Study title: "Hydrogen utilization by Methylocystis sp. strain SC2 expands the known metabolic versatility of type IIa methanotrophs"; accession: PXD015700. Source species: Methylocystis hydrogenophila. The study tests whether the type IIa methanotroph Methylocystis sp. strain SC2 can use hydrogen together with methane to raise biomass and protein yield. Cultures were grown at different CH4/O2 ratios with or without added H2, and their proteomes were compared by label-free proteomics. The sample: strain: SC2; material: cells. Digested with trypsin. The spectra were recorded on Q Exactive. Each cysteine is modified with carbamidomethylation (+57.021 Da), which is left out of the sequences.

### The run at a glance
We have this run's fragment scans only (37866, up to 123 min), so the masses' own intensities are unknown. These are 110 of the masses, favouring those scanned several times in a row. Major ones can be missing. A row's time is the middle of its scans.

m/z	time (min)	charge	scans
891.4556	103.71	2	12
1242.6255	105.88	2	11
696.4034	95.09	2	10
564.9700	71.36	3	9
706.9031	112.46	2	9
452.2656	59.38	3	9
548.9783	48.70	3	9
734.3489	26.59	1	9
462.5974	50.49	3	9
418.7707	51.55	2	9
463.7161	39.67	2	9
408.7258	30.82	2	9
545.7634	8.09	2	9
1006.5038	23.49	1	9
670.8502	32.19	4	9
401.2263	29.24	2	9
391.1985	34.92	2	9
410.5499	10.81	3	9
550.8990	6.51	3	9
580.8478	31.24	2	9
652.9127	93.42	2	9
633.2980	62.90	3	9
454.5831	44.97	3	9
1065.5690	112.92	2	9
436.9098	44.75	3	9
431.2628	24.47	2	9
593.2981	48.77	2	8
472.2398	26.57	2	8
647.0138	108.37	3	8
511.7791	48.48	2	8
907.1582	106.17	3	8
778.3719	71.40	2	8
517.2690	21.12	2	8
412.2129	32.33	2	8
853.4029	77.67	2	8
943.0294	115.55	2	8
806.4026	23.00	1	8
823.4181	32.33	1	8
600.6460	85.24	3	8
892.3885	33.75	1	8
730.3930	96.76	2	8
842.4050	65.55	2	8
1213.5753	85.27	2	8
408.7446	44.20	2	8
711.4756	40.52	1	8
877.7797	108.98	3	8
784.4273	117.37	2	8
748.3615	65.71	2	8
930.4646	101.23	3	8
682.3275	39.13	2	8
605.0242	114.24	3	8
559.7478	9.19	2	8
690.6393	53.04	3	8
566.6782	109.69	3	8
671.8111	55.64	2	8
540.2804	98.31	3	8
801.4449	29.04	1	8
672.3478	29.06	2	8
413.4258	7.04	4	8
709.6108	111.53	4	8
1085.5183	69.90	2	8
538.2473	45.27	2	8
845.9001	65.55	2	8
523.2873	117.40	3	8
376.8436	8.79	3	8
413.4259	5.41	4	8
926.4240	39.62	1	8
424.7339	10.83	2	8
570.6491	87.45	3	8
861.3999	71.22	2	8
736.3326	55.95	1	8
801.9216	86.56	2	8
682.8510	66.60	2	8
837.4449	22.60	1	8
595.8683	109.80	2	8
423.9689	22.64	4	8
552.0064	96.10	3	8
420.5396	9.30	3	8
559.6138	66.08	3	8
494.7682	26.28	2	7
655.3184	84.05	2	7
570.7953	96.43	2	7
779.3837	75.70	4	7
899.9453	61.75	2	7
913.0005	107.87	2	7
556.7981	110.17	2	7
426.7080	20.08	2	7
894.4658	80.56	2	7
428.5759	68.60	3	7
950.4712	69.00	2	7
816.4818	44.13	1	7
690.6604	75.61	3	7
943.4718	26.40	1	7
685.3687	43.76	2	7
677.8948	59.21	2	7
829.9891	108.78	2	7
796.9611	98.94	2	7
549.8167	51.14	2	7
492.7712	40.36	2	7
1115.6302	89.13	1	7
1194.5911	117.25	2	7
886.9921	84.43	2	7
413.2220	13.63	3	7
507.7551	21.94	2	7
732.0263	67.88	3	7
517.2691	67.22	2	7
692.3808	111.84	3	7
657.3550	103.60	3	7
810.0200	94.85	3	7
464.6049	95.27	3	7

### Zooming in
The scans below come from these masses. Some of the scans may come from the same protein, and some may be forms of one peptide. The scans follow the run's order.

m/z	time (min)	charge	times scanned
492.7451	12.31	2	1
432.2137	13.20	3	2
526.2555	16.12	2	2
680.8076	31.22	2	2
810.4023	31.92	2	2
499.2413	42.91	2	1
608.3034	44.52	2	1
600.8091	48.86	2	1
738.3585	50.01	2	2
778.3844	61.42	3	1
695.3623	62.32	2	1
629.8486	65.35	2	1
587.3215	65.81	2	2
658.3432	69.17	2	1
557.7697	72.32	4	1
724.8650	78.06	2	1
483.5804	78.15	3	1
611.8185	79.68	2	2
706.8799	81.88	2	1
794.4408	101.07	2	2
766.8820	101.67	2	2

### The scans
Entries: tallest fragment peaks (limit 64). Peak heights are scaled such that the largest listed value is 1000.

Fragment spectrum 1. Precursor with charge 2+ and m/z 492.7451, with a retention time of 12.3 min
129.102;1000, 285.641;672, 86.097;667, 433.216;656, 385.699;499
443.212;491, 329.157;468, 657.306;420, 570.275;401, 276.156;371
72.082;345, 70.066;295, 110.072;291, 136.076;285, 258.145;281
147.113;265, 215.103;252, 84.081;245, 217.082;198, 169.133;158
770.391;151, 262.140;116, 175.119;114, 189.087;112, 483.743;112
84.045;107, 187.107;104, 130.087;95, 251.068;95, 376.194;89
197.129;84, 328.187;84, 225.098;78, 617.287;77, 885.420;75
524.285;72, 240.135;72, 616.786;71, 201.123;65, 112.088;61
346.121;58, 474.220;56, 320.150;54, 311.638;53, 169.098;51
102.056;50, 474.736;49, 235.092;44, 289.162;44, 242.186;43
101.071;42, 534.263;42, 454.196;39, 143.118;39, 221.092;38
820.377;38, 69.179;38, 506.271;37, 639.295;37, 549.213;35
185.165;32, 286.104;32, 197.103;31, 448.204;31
Putative peptide: VDLSHGSGGR
P(correct): 0.99
Source protein: Hydrogenase expression/formation protein HypE (hypE, A0A3G8MBV3, Methylocystis rosea)
Labelled peaks: 72.082 [Imm-V] | 86.097 [Imm-L/I] | 110.072 [Imm-H] | 112.088 [Imm-R-NH3] | 175.119 [y1] | 187.107 [a2] | 197.103 [int. SH-CO] | 201.123 [int. LS] | 215.103 [b2] | 225.098 [int. SH] | 285.641 [y6++] | 289.162 [y3] | 320.150 [y7-H2O++] | 328.187 [b3] | 329.157 [y7++] | 376.194 [y4] | 385.699 [y8++] | 433.216 [y5] | 443.212 [y9++] | 483.743 [p-H2O++] | 534.263 [b5-H2O] | 570.275 [y6] | 639.295 [y7-H2O] | 657.306 [y7] | 770.391 [y8] | 885.420 [y9]

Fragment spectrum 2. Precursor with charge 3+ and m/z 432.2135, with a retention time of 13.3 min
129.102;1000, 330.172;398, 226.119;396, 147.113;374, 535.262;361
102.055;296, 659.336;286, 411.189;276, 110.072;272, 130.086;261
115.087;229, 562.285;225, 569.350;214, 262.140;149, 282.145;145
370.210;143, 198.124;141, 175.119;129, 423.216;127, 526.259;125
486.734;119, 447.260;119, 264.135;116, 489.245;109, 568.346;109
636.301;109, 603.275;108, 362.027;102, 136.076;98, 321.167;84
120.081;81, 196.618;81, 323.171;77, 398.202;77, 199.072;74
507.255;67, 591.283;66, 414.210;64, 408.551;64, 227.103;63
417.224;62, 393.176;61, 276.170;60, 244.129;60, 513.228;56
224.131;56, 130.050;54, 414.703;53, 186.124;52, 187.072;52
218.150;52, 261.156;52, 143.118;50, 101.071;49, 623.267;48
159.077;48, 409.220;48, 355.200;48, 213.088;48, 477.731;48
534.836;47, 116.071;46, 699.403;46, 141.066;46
Putative peptide: PQPPSEPDGKDK
P(correct): 0.99
Source protein: Cytochrome c (F7D13_09810, A0ABX6EHT8, Methylocystis rosea)
Labelled peaks: 101.071 [Imm-Q] | 102.055 [Imm-E] | 129.102 [y1-H2O] | 130.086 [y1-NH3] | 147.113 [y1] | 186.124 [int. GK] | 198.124 [a2] | 213.088 [int. PD] | 224.131 [y4++] | 226.119 [b2] | 227.103 [int. EP] | 244.129 [y2-H2O] | 262.140 [y2] | 264.135 [int. PPS-H2O] | 282.145 [int. PPS] | 321.167 [y6-H2O++] | 323.171 [b3] | 330.172 [y6++] | 398.202 [int. PDGK] | 411.189 [int. PPSE] | 447.260 [y4] | 477.731 [y9-H2O++] | 486.734 [y9++] | 489.245 [b5-H2O] | 507.255 [b5] | 513.228 [int. PDGKD] | 526.259 [y10-H2O++] | 535.262 [y10++] | 562.285 [y5] | 623.267 [int. PPSEPD] | 636.301 [b6] | 659.336 [y6]

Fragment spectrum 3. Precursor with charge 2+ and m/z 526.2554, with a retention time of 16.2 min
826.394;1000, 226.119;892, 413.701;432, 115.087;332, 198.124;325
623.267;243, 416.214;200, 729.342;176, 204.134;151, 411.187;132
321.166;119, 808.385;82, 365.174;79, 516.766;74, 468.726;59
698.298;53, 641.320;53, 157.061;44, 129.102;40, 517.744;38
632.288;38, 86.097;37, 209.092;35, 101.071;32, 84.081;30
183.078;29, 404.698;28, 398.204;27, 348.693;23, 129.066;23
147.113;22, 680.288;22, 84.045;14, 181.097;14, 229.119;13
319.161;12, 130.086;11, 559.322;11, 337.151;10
Compared with scan 2, the neutral mass is about 243.12 Da lighter. Recurring here: that scan's b2 and y1. Shifted by that mass, divided by the ion's charge: scan 2's y4 to 204.134 (y2 here), y5 to 319.161 (y3 here), y6 to 416.214 (y4 here), y9++ to 365.174 (y7++ here), y10++ to 413.701 (y8++ here).
Putative peptide: PQPPSEPDGK
P(correct): 0.99
Source protein: Cytochrome c (F7D13_09810, A0ABX6EHT8, Methylocystis rosea)
Labelled peaks: 84.045 [Imm-E-H2O] | 84.081 [Imm-K-NH3] | 101.071 [Imm-Q] | 129.102 [y1-H2O] | 130.086 [y1-NH3] | 147.113 [y1] | 198.124 [a2] | 204.134 [y2] | 209.092 [b2-NH3] | 226.119 [b2] | 319.161 [y3] | 365.174 [y7++] | 398.204 [y4-H2O] | 404.698 [y8-H2O++] | 411.187 [int. PPSE] | 413.701 [y8++] | 416.214 [y4] | 468.726 [y9-H2O++] | 517.744 [p-NH3++] | 623.267 [int. PPSEPD] | 632.288 [y6] | 729.342 [y7] | 808.385 [y8-H2O] | 826.394 [y8]

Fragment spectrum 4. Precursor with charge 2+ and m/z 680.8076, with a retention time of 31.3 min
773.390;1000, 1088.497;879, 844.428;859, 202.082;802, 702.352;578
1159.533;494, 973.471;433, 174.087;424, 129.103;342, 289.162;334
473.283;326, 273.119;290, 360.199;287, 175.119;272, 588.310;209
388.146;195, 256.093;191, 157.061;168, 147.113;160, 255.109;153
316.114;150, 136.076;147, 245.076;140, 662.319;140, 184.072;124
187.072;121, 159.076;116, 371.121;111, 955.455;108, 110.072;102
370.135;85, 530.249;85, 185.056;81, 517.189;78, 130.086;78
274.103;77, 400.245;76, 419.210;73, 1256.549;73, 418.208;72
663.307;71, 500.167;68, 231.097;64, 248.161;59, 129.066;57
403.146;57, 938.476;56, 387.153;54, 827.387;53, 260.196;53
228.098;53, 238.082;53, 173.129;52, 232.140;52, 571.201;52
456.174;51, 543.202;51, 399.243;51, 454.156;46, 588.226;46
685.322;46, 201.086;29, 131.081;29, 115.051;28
Putative peptide: unassigned

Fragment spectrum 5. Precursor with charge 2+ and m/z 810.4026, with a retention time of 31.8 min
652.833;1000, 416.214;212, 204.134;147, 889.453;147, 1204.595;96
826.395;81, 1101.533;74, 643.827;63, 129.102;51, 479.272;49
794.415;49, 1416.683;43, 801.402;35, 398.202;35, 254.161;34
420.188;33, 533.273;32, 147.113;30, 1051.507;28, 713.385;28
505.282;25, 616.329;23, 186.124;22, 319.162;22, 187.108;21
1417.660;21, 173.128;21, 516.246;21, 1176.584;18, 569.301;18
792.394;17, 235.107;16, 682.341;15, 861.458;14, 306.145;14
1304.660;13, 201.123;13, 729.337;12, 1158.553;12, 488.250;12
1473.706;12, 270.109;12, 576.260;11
Relative to scan 3, the neutral mass is about 568.29 Da heavier. Shared peaks include scan 3's y1, y2, y3, y4, y7 and y8. Shifted by that mass: that scan's b2 to 794.415 (b7 here).
Putative peptide: SLDPRPQPPSEPDGK
P(correct): 0.99
Source protein: Cytochrome c (F7D13_09810, A0ABX6EHT8, Methylocystis rosea)
Labelled peaks: 129.102 [y1-H2O] | 147.113 [y1] | 173.128 [a2] | 186.124 [y2-H2O] | 187.108 [y2-NH3] | 201.123 [b2] | 204.134 [y2] | 254.161 [int. PR] | 270.109 [int. PDG] | 319.162 [y3] | 398.202 [y4-H2O] | 416.214 [y4] | 479.272 [int. PRPQ] | 569.301 [b5] | 643.827 [y12-H2O++] | 652.833 [y12++] | 729.337 [y7] | 794.415 [b7] | 801.402 [p-H2O++] | 826.395 [y8] | 1051.507 [y10] | 1204.595 [b11] | 1304.660 [y12] | 1416.683 [b13] | 1473.706 [b14]

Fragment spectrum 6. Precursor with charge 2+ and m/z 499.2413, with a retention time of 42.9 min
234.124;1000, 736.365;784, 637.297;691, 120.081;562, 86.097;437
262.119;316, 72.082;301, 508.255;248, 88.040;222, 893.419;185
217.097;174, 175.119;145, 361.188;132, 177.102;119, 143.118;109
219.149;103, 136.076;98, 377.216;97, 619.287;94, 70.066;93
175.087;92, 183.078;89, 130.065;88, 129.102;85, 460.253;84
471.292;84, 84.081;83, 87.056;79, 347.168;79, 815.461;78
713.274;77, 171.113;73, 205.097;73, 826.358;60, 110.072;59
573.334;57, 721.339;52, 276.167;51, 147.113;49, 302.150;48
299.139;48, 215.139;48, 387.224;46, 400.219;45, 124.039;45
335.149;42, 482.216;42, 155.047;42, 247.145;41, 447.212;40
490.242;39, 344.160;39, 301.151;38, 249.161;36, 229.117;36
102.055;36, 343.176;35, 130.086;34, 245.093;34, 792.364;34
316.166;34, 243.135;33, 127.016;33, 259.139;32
Putative peptide: NFVEMTTR
P(correct): 0.99
Source protein: Hydrogenase expression/formation protein HypE (hypE, A0A3G8MBV3, Methylocystis rosea)
Labelled peaks: 72.082 [Imm-V] | 87.056 [a1] | 102.055 [Imm-E] | 120.081 [Imm-F] | 175.119 [y1] | 219.149 [int. FV-CO] | 229.117 [int. VE] | 234.124 [a2] | 245.093 [b2-NH3] | 247.145 [int. FV] | 259.139 [y2-NH3] | 262.119 [b2] | 276.167 [y2] | 343.176 [b3-H2O] | 344.160 [b3-NH3] | 361.188 [b3] | 377.216 [y3] | 490.242 [p-H2O++] | 508.255 [y4] | 619.287 [y5-H2O] | 637.297 [y5] | 736.365 [y6]

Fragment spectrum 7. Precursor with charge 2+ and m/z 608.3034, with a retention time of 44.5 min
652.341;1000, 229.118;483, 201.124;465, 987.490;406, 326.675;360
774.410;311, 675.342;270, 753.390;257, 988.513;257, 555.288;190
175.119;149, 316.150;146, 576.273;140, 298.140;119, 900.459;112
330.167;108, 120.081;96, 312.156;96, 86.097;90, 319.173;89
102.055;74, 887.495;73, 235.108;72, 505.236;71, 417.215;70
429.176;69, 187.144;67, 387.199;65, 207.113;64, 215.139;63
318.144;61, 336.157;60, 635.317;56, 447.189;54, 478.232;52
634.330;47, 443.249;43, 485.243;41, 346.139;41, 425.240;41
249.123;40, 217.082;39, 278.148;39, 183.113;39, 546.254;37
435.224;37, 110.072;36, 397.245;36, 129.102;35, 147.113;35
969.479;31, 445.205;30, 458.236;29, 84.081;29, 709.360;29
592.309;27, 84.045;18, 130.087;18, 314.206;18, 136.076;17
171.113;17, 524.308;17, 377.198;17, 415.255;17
Putative peptide: VESFTPPAPDR
P(correct): 0.99
Source protein: DegQ family serine endoprotease (EHO51_12525, A0A3G8M849, Methylocystis rosea)
Labelled peaks: 84.045 [Imm-E-H2O] | 102.055 [Imm-E] | 120.081 [Imm-F] | 175.119 [y1] | 201.124 [a2] | 207.113 [int. SF-CO] | 217.082 [int. ES] | 229.118 [b2] | 235.108 [int. SF] | 249.123 [int. FT] | 278.148 [y5++] | 298.140 [b3-H2O] | 316.150 [b3] | 318.144 [int. SFT-H2O] | 326.675 [y6++] | 336.157 [int. SFT] | 377.198 [y7++] | 387.199 [y3] | 445.205 [b4-H2O] | 458.236 [y4] | 478.232 [int. PPAPD] | 485.243 [y9-H2O++] | 546.254 [b5-H2O] | 555.288 [y5] | 634.330 [y6-H2O] | 635.317 [y6-NH3] | 652.341 [y6] | 753.390 [y7] | 900.459 [y8] | 969.479 [y9-H2O] | 987.490 [y9]
Likely interfering peptide: VETIVVAADGSR, charge 2, m/z 608.83; its peaks: 319.173 [y3] | 330.167 [b3] | 443.249 [b4] | 505.236 [y5] | 576.273 [y6] | 675.342 [y7] | 774.410 [y8] | 887.495 [y9]

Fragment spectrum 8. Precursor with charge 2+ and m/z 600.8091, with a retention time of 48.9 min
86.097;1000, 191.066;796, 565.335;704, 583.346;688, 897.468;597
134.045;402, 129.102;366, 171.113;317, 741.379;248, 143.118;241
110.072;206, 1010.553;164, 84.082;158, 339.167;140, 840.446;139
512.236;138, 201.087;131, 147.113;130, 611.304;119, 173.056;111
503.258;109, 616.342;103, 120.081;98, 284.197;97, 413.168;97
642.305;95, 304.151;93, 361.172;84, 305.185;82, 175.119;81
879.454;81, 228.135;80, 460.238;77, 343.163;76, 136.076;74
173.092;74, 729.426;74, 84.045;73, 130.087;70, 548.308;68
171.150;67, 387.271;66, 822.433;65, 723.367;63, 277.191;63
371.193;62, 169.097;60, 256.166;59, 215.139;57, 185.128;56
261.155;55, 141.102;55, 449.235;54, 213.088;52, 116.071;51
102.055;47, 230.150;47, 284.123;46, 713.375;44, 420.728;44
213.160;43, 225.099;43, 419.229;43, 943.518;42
Putative peptide: KTPDAEVVGLGD
P(correct): 0.99
Source protein: Uncharacterized protein (F7D13_16020, A0ABX6ENI5, Methylocystis rosea)
Labelled peaks: 84.045 [Imm-E-H2O] | 84.082 [Imm-K-NH3] | 86.097 [Imm-L/I] | 102.055 [Imm-E] | 134.045 [y1] | 143.118 [int. GL-CO] | 171.113 [int. GL] | 173.056 [y2-H2O] | 173.092 [int. AE-CO] | 191.066 [y2] | 201.087 [int. AE] | 213.088 [int. PD] | 228.135 [int. GLG] | 230.150 [b2] | 256.166 [int. VVG] | 284.123 [int. PDA] | 304.151 [y3] | 343.163 [y4-H2O] | 361.172 [y4] | 371.193 [b7++] | 413.168 [int. PDAE] | 420.728 [b8++] | 449.235 [b9++] | 460.238 [y5] | 512.236 [int. PDAEV] | 611.304 [int. PDAEVV] | 642.305 [b6] | 723.367 [b7-H2O] | 741.379 [b7] | 822.433 [b8-H2O] | 840.446 [b8] | 879.454 [b9-H2O] | 897.468 [b9] | 1010.553 [b10]

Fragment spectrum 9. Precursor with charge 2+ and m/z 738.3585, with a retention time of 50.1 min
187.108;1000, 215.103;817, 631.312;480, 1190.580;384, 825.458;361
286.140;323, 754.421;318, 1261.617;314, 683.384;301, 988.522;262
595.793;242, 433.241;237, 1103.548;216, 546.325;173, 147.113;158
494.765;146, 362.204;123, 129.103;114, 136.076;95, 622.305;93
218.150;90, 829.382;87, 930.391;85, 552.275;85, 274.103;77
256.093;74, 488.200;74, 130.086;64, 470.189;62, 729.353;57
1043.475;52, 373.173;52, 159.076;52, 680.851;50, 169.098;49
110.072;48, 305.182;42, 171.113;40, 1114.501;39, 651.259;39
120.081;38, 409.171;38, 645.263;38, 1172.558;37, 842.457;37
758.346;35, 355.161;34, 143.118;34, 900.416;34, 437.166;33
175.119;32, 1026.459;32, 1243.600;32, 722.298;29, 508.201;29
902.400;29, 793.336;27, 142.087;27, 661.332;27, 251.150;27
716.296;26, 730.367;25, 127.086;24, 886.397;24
Putative peptide: none found

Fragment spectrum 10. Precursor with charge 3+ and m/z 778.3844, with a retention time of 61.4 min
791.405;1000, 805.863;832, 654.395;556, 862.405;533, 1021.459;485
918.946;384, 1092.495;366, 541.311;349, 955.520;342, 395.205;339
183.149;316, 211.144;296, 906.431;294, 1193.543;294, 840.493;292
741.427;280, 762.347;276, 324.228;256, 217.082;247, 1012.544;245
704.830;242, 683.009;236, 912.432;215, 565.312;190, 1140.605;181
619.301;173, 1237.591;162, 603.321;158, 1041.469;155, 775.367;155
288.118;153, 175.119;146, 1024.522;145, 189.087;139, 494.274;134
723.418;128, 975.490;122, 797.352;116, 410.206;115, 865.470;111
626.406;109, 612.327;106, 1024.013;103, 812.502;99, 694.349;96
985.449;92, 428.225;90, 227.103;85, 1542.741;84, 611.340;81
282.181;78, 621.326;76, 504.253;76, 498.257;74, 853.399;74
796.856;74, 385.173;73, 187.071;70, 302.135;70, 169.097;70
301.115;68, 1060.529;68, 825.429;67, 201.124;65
Putative peptide: RGDVIISVDGQTADDPEAVGYR
P(correct): 0.99
Source protein: DegQ family serine endoprotease (EHO51_12525, A0A3G8M849, Methylocystis rosea)
Labelled peaks: 175.119 [y1] | 187.071 [int. AD] | 201.124 [int. IS] | 227.103 [int. PE] | 288.118 [int. TAD] | 301.115 [int. DGQ] | 302.135 [int. SVD] | 395.205 [y3] | 428.225 [b4] | 494.274 [y4] | 498.257 [b10-NH3++] | 541.311 [b5] | 565.312 [y5] | 612.327 [b12-H2O++] | 621.326 [b12++] | 654.395 [b6] | 694.349 [y6] | 723.418 [b7-H2O] | 741.427 [b7] | 791.405 [y7] | 796.856 [y15++] | 797.352 [y15++ isotope] | 812.502 [a8] | 840.493 [b8] | 906.431 [y8] | 955.520 [b9] | 1012.544 [b10] | 1021.459 [y9] | 1092.495 [y10] | 1140.605 [b11] | 1193.543 [y11] | 1542.741 [b15]

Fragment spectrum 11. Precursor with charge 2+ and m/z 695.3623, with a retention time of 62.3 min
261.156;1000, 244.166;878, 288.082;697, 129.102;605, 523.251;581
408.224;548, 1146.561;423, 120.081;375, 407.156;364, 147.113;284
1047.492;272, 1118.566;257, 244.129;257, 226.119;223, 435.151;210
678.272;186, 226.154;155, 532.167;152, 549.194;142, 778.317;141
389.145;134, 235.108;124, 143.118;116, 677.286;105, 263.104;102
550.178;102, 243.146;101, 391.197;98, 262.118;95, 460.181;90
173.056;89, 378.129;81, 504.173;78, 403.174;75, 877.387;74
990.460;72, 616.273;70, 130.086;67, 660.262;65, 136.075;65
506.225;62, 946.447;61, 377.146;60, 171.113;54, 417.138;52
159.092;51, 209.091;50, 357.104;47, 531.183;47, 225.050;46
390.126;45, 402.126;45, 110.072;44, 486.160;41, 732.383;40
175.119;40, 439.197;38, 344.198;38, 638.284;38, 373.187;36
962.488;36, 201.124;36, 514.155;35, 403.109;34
Putative peptide: MRDPYDVLGVPK
P(correct): 0.99
Source protein: J domain-containing protein (F7D13_11130, A0ABX6EKF7, Methylocystis rosea)
Labelled peaks: 129.102 [y1-H2O] | 130.086 [y1-NH3] | 136.075 [Imm-Y] | 147.113 [y1] | 226.154 [y2-H2O] | 244.166 [y2] | 403.174 [b3] | 439.197 [b7++] | 778.317 [b6] | 877.387 [b7] | 1047.492 [b9] | 1118.566 [a10] | 1146.561 [b10]

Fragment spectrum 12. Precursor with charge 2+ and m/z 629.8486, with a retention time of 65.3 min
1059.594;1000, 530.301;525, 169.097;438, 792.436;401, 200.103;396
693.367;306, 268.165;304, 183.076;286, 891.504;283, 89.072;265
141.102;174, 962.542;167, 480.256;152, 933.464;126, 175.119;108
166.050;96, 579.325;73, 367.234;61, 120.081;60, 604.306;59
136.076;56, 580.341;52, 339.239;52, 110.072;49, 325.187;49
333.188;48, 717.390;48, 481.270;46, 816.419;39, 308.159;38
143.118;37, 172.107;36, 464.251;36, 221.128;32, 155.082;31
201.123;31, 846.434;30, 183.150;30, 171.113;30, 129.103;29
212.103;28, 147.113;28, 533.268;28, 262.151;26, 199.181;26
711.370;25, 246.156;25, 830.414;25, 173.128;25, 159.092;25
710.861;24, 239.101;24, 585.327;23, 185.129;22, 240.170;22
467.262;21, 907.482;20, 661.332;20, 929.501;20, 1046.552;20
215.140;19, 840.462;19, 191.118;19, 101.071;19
Putative peptide: AQPAVVNVFASR
P(correct): 0.99
Source protein: DegQ family serine endoprotease (EHO51_12525, A0A3G8M849, Methylocystis rosea)
Labelled peaks: 101.071 [Imm-Q] | 120.081 [Imm-F] | 141.102 [int. PA-CO] | 143.118 [int. AV-CO] | 169.097 [int. PA] | 171.113 [int. AV] | 172.107 [a2] | 175.119 [y1] | 183.076 [b2-NH3] | 200.103 [b2] | 262.151 [y2] | 268.165 [int. PAV] | 333.188 [y3] | 367.234 [int. PAVV] | 467.262 [b5] | 480.256 [y4] | 530.301 [y10++] | 579.325 [y5] | 580.341 [int. PAVVNV] | 585.327 [y11-H2O++] | 693.367 [y6] | 792.436 [y7] | 891.504 [y8] | 962.542 [y9] | 1059.594 [y10]

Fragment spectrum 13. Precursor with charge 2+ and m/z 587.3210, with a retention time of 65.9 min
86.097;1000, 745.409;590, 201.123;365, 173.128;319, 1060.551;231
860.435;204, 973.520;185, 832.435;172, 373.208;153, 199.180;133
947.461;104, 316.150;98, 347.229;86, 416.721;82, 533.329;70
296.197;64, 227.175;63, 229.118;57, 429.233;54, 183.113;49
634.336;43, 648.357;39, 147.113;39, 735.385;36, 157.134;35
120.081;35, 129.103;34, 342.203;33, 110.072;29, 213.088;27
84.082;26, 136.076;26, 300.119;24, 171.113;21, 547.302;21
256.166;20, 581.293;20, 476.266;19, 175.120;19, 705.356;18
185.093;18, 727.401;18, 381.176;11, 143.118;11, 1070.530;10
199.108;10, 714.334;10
Putative peptide: LLDPTSAMIGR
P(correct): 0.90
Source protein: GNAT family N-acetyltransferase (EHO51_03055, A0A3G8M264, Methylocystis rosea)
Labelled peaks: 86.097 [Imm-L/I] | 143.118 [int. IG-CO] | 171.113 [int. IG] | 175.120 [y1] | 185.093 [int. DP-CO] | 199.108 [int. PT] | 199.180 [a2] | 201.123 [int. LD-CO] | 213.088 [int. DP] | 227.175 [b2] | 229.118 [int. LD] | 342.203 [b3] | 416.721 [y8++] | 476.266 [y4] | 547.302 [y5] | 634.336 [y6] | 735.385 [y7] | 832.435 [y8] | 947.461 [y9] | 1060.551 [y10]

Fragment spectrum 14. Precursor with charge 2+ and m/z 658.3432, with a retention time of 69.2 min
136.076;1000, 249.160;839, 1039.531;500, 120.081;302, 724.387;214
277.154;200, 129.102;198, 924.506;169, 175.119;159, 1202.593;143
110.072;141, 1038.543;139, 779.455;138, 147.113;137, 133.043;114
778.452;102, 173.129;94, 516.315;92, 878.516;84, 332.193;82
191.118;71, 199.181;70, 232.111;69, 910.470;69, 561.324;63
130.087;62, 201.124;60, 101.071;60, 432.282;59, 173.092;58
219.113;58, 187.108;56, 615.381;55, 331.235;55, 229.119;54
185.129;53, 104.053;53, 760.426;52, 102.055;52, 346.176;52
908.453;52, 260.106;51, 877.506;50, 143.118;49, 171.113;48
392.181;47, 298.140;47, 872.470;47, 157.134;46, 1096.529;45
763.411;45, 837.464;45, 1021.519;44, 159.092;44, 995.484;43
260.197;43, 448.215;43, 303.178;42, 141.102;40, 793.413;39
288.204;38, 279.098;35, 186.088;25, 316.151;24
Putative peptide: LYDSLYETALK
P(correct): 0.99
Source protein: M23 family metallopeptidase (EHO51_07695, A0A3G8M5F1, Methylocystis rosea)
Labelled peaks: 102.055 [Imm-E] | 129.102 [y1-H2O] | 130.087 [y1-NH3] | 136.076 [Imm-Y] | 147.113 [y1] | 157.134 [int. AL-CO] | 173.092 [int. TA] | 173.129 [int. SL-CO] | 185.129 [int. AL] | 201.124 [int. SL] | 249.160 [a2] | 260.197 [y2] | 277.154 [b2] | 279.098 [int. YD] | 298.140 [int. DSL-H2O] | 316.151 [int. DSL] | 331.235 [y3] | 392.181 [b3] | 432.282 [y4] | 561.324 [y5] | 724.387 [y6] | 837.464 [y7] | 924.506 [y8] | 1021.519 [y9-H2O] | 1039.531 [y9] | 1202.593 [y10]

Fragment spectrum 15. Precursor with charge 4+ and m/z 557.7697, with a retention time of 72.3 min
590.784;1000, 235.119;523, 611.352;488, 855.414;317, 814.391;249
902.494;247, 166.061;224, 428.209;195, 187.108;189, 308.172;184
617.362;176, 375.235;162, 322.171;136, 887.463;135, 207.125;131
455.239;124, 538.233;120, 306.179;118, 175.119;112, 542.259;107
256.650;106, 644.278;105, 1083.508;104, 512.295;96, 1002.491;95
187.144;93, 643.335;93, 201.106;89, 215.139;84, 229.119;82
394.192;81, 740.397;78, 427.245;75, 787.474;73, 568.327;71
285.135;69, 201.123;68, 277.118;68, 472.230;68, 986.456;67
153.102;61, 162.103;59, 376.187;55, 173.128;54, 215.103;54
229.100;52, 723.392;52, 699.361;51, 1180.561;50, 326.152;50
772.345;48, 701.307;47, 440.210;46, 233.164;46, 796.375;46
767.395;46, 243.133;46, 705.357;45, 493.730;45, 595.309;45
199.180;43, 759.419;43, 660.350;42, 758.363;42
Putative peptide: LGHFLMDPHPPMPDMHLSR
P(correct): 0.99
Source protein: Cytochrome c (F7D13_09810, A0ABX6EHT8, Methylocystis rosea)
Labelled peaks: 153.102 [b2-H2O] | 173.128 [int. LS-CO] | 175.119 [y1] | 201.106 [int. PM-CO] | 201.123 [int. LS] | 207.125 [int. PH-CO] | 229.100 [int. PM] | 235.119 [int. PH] | 256.650 [y4++] | 285.135 [int. HF] | 308.172 [b3] | 322.171 [y5++] | 326.152 [int. PPM] | 375.235 [y3] | 394.192 [y10+++] | 427.245 [a4] | 428.209 [y7++] | 455.239 [b4] | 472.230 [y12+++] | 493.730 [y8++] | 512.295 [y4] | 538.233 [int. PPMPD] | 542.259 [y9++] | 568.327 [b5] | 590.784 [y10++] | 643.335 [y5] | 699.361 [b6] | 758.363 [y6] | 796.375 [b7-H2O] | 814.391 [b7] | 855.414 [y7] | 986.456 [y8] | 1083.508 [y9] | 1180.561 [y10]
Likely interfering peptide: LDFEPELPR, charge 2, m/z 558.29; its peaks: 229.119 [b2] | 376.187 [b3] | 611.352 [y5] | 740.397 [y6] | 887.463 [y7] | 1002.491 [y8]

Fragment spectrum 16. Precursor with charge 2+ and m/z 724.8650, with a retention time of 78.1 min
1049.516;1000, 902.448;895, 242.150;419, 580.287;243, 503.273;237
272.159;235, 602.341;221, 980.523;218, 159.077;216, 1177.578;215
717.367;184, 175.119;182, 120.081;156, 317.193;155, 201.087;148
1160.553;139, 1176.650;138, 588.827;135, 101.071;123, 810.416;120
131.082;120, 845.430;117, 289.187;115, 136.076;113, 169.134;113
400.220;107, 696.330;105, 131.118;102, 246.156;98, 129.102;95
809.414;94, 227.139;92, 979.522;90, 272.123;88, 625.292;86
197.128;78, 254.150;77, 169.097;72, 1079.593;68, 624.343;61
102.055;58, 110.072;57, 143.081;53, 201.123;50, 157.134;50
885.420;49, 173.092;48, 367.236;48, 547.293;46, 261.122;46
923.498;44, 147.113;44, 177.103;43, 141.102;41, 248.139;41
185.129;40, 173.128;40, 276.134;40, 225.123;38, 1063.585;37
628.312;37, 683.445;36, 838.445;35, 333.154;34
Putative peptide: SALQFGQDVWAAR
P(correct): 0.99
Source protein: Uncharacterized protein (F7D13_16020, A0ABX6ENI5, Methylocystis rosea)
Labelled peaks: 101.071 [Imm-Q] | 120.081 [Imm-F] | 131.082 [a2] | 143.081 [int. AA] | 157.134 [int. AL-CO] | 159.077 [b2] | 175.119 [y1] | 185.129 [int. AL] | 242.150 [int. LQ] | 246.156 [y2] | 248.139 [int. QF-CO] | 254.150 [b3-H2O] | 272.159 [b3] | 276.134 [int. QF] | 317.193 [y3] | 333.154 [int. QFG] | 400.220 [b4] | 503.273 [y4] | 547.293 [b5] | 580.287 [y10-H2O++] | 602.341 [y5] | 717.367 [y6] | 845.430 [y7] | 885.420 [y8-NH3] | 902.448 [y8] | 1049.516 [y9] | 1160.553 [y10-NH3] | 1177.578 [y10]

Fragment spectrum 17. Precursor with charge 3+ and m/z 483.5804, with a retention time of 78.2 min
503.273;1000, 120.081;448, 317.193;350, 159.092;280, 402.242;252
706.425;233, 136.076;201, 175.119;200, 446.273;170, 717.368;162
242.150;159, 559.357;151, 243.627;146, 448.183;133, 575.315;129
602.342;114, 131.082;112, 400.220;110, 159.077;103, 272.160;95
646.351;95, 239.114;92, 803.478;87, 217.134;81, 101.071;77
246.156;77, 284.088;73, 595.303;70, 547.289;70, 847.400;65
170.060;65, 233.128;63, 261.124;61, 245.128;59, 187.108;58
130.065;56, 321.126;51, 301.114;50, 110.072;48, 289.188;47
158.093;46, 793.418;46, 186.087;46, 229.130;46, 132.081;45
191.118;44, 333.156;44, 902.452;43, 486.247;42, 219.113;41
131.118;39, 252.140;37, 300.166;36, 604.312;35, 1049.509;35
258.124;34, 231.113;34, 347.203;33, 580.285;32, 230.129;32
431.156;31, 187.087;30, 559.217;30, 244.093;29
The same neutral mass as scan 16, at another charge and at about the same time. The peaks in common include that scan's y1, y2, y3, y4, y5, y6, y8 and y9.
Putative peptide: SALQFGQDVWAAR
P(correct): 0.99
Source protein: Uncharacterized protein (F7D13_16020, A0ABX6ENI5, Methylocystis rosea)
Labelled peaks: 101.071 [Imm-Q] | 120.081 [Imm-F] | 131.082 [a2] | 158.093 [y1-NH3] | 159.077 [b2] | 159.092 [Imm-W] | 175.119 [y1] | 186.087 [int. GQ] | 229.130 [y2-NH3] | 230.129 [int. WA-CO] | 242.150 [int. LQ] | 243.627 [y4-NH3++] | 244.093 [int. QD] | 246.156 [y2] | 252.140 [y4++] | 258.124 [int. WA] | 272.160 [b3] | 300.166 [y3-NH3] | 301.114 [int. GQD] | 317.193 [y3] | 333.156 [int. QFG] | 400.220 [b4] | 448.183 [int. FGQD] | 486.247 [y4-NH3] | 503.273 [y4] | 547.289 [b5] | 580.285 [y10-H2O++] | 602.342 [y5] | 604.312 [b6] | 717.368 [y6] | 847.400 [b8] | 902.452 [y8] | 1049.509 [y9]

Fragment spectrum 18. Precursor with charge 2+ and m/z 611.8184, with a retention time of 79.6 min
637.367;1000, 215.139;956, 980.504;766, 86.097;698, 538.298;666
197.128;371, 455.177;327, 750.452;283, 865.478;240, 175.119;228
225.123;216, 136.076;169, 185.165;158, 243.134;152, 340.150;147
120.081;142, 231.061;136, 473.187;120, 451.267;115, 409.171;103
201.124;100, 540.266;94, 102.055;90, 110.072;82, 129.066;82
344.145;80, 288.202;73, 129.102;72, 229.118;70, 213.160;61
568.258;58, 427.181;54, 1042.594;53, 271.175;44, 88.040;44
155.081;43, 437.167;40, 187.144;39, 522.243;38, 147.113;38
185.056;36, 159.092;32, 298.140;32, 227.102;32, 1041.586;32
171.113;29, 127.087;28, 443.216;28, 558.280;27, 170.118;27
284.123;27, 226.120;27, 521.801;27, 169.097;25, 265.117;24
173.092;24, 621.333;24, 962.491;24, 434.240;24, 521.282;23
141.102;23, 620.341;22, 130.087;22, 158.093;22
Putative peptide: EIDDIVSYIR
P(correct): 0.99
Source protein: Cytochrome c (F7D13_09810, A0ABX6EHT8, Methylocystis rosea)
Labelled peaks: 86.097 [Imm-L/I] | 88.040 [Imm-D] | 102.055 [a1] | 136.076 [Imm-Y] | 158.093 [y1-NH3] | 175.119 [y1] | 185.165 [int. IV-CO] | 201.124 [int. ID-CO] | 213.160 [int. IV] | 215.139 [a2] | 225.123 [b2-H2O] | 229.118 [int. ID] | 231.061 [int. DD] | 243.134 [b2] | 271.175 [y2-NH3] | 288.202 [y2] | 340.150 [b3-H2O] | 344.145 [int. IDD] | 434.240 [y3-NH3] | 443.216 [int. DDIV] | 451.267 [y3] | 455.177 [b4-H2O] | 473.187 [b4] | 538.298 [y4] | 568.258 [b5-H2O] | 620.341 [y5-NH3] | 637.367 [y5] | 750.452 [y6] | 865.478 [y7] | 962.491 [y8-H2O] | 980.504 [y8]

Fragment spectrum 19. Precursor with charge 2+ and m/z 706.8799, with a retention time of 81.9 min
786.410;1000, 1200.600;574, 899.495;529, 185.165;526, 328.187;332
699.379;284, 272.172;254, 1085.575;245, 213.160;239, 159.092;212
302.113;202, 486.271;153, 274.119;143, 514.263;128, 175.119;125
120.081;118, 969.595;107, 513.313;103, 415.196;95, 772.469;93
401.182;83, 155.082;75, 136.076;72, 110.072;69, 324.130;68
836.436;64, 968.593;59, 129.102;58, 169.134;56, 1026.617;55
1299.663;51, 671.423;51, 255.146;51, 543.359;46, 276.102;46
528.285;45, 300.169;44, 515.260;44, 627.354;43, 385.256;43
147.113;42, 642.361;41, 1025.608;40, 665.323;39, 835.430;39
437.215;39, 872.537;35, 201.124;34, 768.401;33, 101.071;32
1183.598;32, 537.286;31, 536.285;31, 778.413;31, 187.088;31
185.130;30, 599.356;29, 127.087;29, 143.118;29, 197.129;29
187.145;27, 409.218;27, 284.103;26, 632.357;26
Putative peptide: IVDWLSGEQLPR
P(correct): 0.99
Source protein: Hydrogenase expression/formation protein HypE (hypE, A0A3G8MBV3, Methylocystis rosea)
Labelled peaks: 101.071 [Imm-Q] | 159.092 [Imm-W] | 175.119 [y1] | 185.165 [a2] | 201.124 [int. LS] | 213.160 [b2] | 255.146 [y2-NH3] | 272.172 [y2] | 274.119 [int. DW-CO] | 300.169 [int. WL] | 302.113 [int. DW] | 328.187 [b3] | 385.256 [y3] | 401.182 [int. VDW] | 415.196 [int. DWL] | 486.271 [a4] | 513.313 [y4] | 514.263 [b4] | 599.356 [a5] | 627.354 [b5] | 642.361 [y5] | 699.379 [y6] | 768.401 [y7-H2O] | 786.410 [y7] | 899.495 [y8] | 1085.575 [y9] | 1200.600 [y10] | 1299.663 [y11]
Likely interfering peptide: EGHIVELGPGTGPVTQALLAR, charge 3, m/z 705.72; its peaks: 324.130 [b3] | 437.215 [b4] | 536.285 [b5] | 543.359 [y5] | 665.323 [b6] | 671.423 [y6] | 772.469 [y7] | 778.413 [b7] | 835.430 [b8] | 968.593 [y9] | 1025.608 [y10]

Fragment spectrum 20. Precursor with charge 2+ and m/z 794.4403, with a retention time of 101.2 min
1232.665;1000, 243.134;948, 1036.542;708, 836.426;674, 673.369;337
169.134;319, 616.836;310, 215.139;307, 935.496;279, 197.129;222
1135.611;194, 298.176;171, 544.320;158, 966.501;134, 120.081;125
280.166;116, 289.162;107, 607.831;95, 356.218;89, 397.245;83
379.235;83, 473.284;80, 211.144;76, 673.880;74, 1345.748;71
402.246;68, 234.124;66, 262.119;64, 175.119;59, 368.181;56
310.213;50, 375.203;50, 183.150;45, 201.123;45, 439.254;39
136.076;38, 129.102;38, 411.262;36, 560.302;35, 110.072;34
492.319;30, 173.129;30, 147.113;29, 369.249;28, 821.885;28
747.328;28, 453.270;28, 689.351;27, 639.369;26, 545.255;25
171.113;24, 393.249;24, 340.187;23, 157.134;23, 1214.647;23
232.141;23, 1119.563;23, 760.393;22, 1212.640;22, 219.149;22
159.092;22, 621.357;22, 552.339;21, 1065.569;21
Putative peptide: LELPVTVYEAALGGR
P(correct): 0.99
Source protein: J domain-containing protein (F7D13_11130, A0ABX6EKF7, Methylocystis rosea)
Labelled peaks: 136.076 [Imm-Y] | 169.134 [int. PV-CO] | 171.113 [int. LG] | 173.129 [int. VT-CO] | 175.119 [y1] | 183.150 [int. LP-CO] | 197.129 [int. PV] | 201.123 [int. VT] | 211.144 [int. LP] | 215.139 [a2] | 232.141 [y2] | 243.134 [b2] | 280.166 [int. PVT-H2O] | 289.162 [y3] | 298.176 [int. PVT] | 310.213 [int. LPV] | 340.187 [int. ELP] | 356.218 [b3] | 397.245 [int. PVTV] | 402.246 [y4] | 411.262 [int. LPVT] | 439.254 [int. ELPV] | 453.270 [b4] | 473.284 [y5] | 544.320 [y6] | 552.339 [b5] | 607.831 [y12-H2O++] | 616.836 [y12++] | 673.369 [y7] | 689.351 [int. PVTVYE] | 836.426 [y8] | 935.496 [y9] | 1036.542 [y10] | 1135.611 [y11] | 1214.647 [y12-H2O] | 1232.665 [y12] | 1345.748 [y13]

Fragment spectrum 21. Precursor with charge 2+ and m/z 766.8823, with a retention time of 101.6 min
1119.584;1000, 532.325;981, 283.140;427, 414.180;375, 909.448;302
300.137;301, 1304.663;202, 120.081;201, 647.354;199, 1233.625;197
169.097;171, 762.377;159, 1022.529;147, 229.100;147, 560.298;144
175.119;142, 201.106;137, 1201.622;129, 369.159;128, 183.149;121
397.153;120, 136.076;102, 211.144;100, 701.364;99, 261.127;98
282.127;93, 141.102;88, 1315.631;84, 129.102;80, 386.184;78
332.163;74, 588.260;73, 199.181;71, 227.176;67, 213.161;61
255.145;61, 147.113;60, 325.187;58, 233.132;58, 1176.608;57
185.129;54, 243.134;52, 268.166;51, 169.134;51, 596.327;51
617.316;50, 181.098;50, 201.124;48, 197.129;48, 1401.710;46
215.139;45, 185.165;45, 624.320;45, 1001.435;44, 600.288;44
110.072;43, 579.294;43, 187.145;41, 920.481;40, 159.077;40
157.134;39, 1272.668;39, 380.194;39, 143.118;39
Putative peptide: MPANPLFDDPIFR
P(correct): 0.99
Source protein: DegQ family serine endoprotease (EHO51_12525, A0A3G8M849, Methylocystis rosea)
Labelled peaks: 120.081 [Imm-F] | 141.102 [int. PA-CO] | 169.097 [int. PA] | 175.119 [y1] | 183.149 [int. PL-CO] | 201.106 [a2] | 211.144 [int. PL] | 229.100 [b2] | 282.127 [b3-H2O] | 283.140 [int. PAN] | 300.137 [b3] | 325.187 [int. NPL] | 380.194 [int. PANP] | 386.184 [a4] | 397.153 [b4-NH3] | 414.180 [b4] | 532.325 [y4] | 560.298 [y9++] | 596.327 [a6] | 617.316 [y10++] | 624.320 [b6] | 647.354 [y5] | 701.364 [y12++] | 762.377 [y6] | 909.448 [y7] | 1001.435 [b9] | 1022.529 [y8] | 1119.584 [y9] | 1233.625 [y10] | 1304.663 [y11] | 1401.710 [y12]

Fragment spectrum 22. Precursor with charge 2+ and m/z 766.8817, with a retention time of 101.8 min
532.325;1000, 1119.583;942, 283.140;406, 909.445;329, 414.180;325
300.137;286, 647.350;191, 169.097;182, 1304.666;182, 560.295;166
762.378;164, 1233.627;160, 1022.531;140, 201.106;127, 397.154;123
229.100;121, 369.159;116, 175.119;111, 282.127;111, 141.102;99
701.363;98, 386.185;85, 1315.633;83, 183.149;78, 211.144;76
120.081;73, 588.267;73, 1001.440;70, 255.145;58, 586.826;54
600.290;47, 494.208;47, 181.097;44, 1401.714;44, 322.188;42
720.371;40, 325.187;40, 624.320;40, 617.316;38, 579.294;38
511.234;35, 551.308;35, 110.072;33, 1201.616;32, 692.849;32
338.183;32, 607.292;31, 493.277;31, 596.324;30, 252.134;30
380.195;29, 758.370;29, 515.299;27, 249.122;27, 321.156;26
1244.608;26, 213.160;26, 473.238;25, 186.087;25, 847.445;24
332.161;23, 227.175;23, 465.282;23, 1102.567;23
Same precursor as scan 21 and at about the same time. The peaks in common include that scan's y8, y9, y9++, y10, y10++, y11, y12 and y12++.
Putative peptide: MPANPLFDDPIFR
P(correct): 0.99
Source protein: DegQ family serine endoprotease (EHO51_12525, A0A3G8M849, Methylocystis rosea)
Labelled peaks: 120.081 [Imm-F] | 141.102 [int. PA-CO] | 169.097 [int. PA] | 175.119 [y1] | 183.149 [int. PL-CO] | 186.087 [int. AN] | 201.106 [a2] | 211.144 [int. PL] | 229.100 [b2] | 282.127 [b3-H2O] | 283.140 [int. PAN] | 300.137 [b3] | 322.188 [y2] | 325.187 [int. NPL] | 380.195 [int. PANP] | 386.185 [a4] | 397.154 [b4-NH3] | 414.180 [b4] | 473.238 [int. PLFD] | 493.277 [int. PANPL] | 494.208 [b5-NH3] | 511.234 [b5] | 515.299 [y4-NH3] | 532.325 [y4] | 560.295 [y9++] | 588.267 [int. PLFDD] | 596.324 [a6] | 607.292 [b6-NH3] | 617.316 [y10++] | 624.320 [b6] | 647.350 [y5] | 692.849 [y12-NH3++] | 701.363 [y12++] | 758.370 [p-NH3++] | 762.378 [y6] | 909.445 [y7] | 1001.440 [b9] | 1022.531 [y8] | 1102.567 [y9-NH3] | 1119.583 [y9] | 1233.627 [y10] | 1304.666 [y11] | 1401.714 [y12]

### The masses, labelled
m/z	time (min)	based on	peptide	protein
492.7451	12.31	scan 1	VDLSHGSGGR	hypE
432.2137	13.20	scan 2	PQPPSEPDGKDK	Cytochrome c (A0ABX6EHT8)
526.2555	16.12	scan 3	PQPPSEPDGK	Cytochrome c (A0ABX6EHT8)
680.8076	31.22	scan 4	unknown	-
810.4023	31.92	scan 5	SLDPRPQPPSEPDGK	Cytochrome c (A0ABX6EHT8)
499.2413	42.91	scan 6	NFVEMTTR	hypE
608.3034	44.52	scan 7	VESFTPPAPDR	DegQ family serine endoprotease (A0A3G8M849)
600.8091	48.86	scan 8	KTPDAEVVGLGD	Uncharacterized protein (A0ABX6ENI5)
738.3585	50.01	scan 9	unknown	-
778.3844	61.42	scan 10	RGDVIISVDGQTADDPEAVGYR	DegQ family serine endoprotease (A0A3G8M849)
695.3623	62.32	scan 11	MRDPYDVLGVPK	J domain-containing protein (A0ABX6EKF7)
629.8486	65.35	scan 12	AQPAVVNVFASR	DegQ family serine endoprotease (A0A3G8M849)
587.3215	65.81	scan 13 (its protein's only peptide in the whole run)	LLDPTSAMIGR	GNAT family N-acetyltransferase (A0A3G8M264) (rests on one peptide)
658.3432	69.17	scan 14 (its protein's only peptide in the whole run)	LYDSLYETALK	M23 family metallopeptidase (A0A3G8M5F1) (rests on one peptide)
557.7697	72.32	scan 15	LGHFLMDPHPPMPDMHLSR	Cytochrome c (A0ABX6EHT8)
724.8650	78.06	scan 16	SALQFGQDVWAAR	Uncharacterized protein (A0ABX6ENI5)
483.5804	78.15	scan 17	SALQFGQDVWAAR	Uncharacterized protein (A0ABX6ENI5)
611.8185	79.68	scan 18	EIDDIVSYIR	Cytochrome c (A0ABX6EHT8)
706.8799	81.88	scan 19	IVDWLSGEQLPR	hypE
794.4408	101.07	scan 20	LELPVTVYEAALGGR	J domain-containing protein (A0ABX6EKF7)
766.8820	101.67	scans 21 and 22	MPANPLFDDPIFR	DegQ family serine endoprotease (A0A3G8M849)

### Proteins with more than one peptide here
- Scans 1, 6 and 19: 3 peptides of Hydrogenase expression/formation protein HypE (hypE, A0A3G8MBV3, Methylocystis rosea). These scans cover residues 15-24, 320-327 and 333-344 of its 346 residues.
- Scans 2, 3, 5, 15 and 18: 5 peptides of Cytochrome c (F7D13_09810, A0ABX6EHT8, Methylocystis rosea). These scans cover residues 73-91 and 93-119 of its 125 residues.
- Scans 7, 10, 12, 21 and 22: 4 peptides of DegQ family serine endoprotease (EHO51_12525, A0A3G8M849, Methylocystis rosea). These scans cover residues 45-55, 75-86, 90-102 and 339-360 of its 496 residues.
- Scans 8, 16 and 17: 2 peptides of Uncharacterized protein (F7D13_16020, A0ABX6ENI5, Methylocystis rosea). These scans cover residues 33-45 and 79-90 of its 90 residues.
- Scans 11 and 20: 2 peptides of J domain-containing protein (F7D13_11130, A0ABX6EKF7, Methylocystis rosea). These scans cover residues 1-12 and 240-254 of its 332 residues.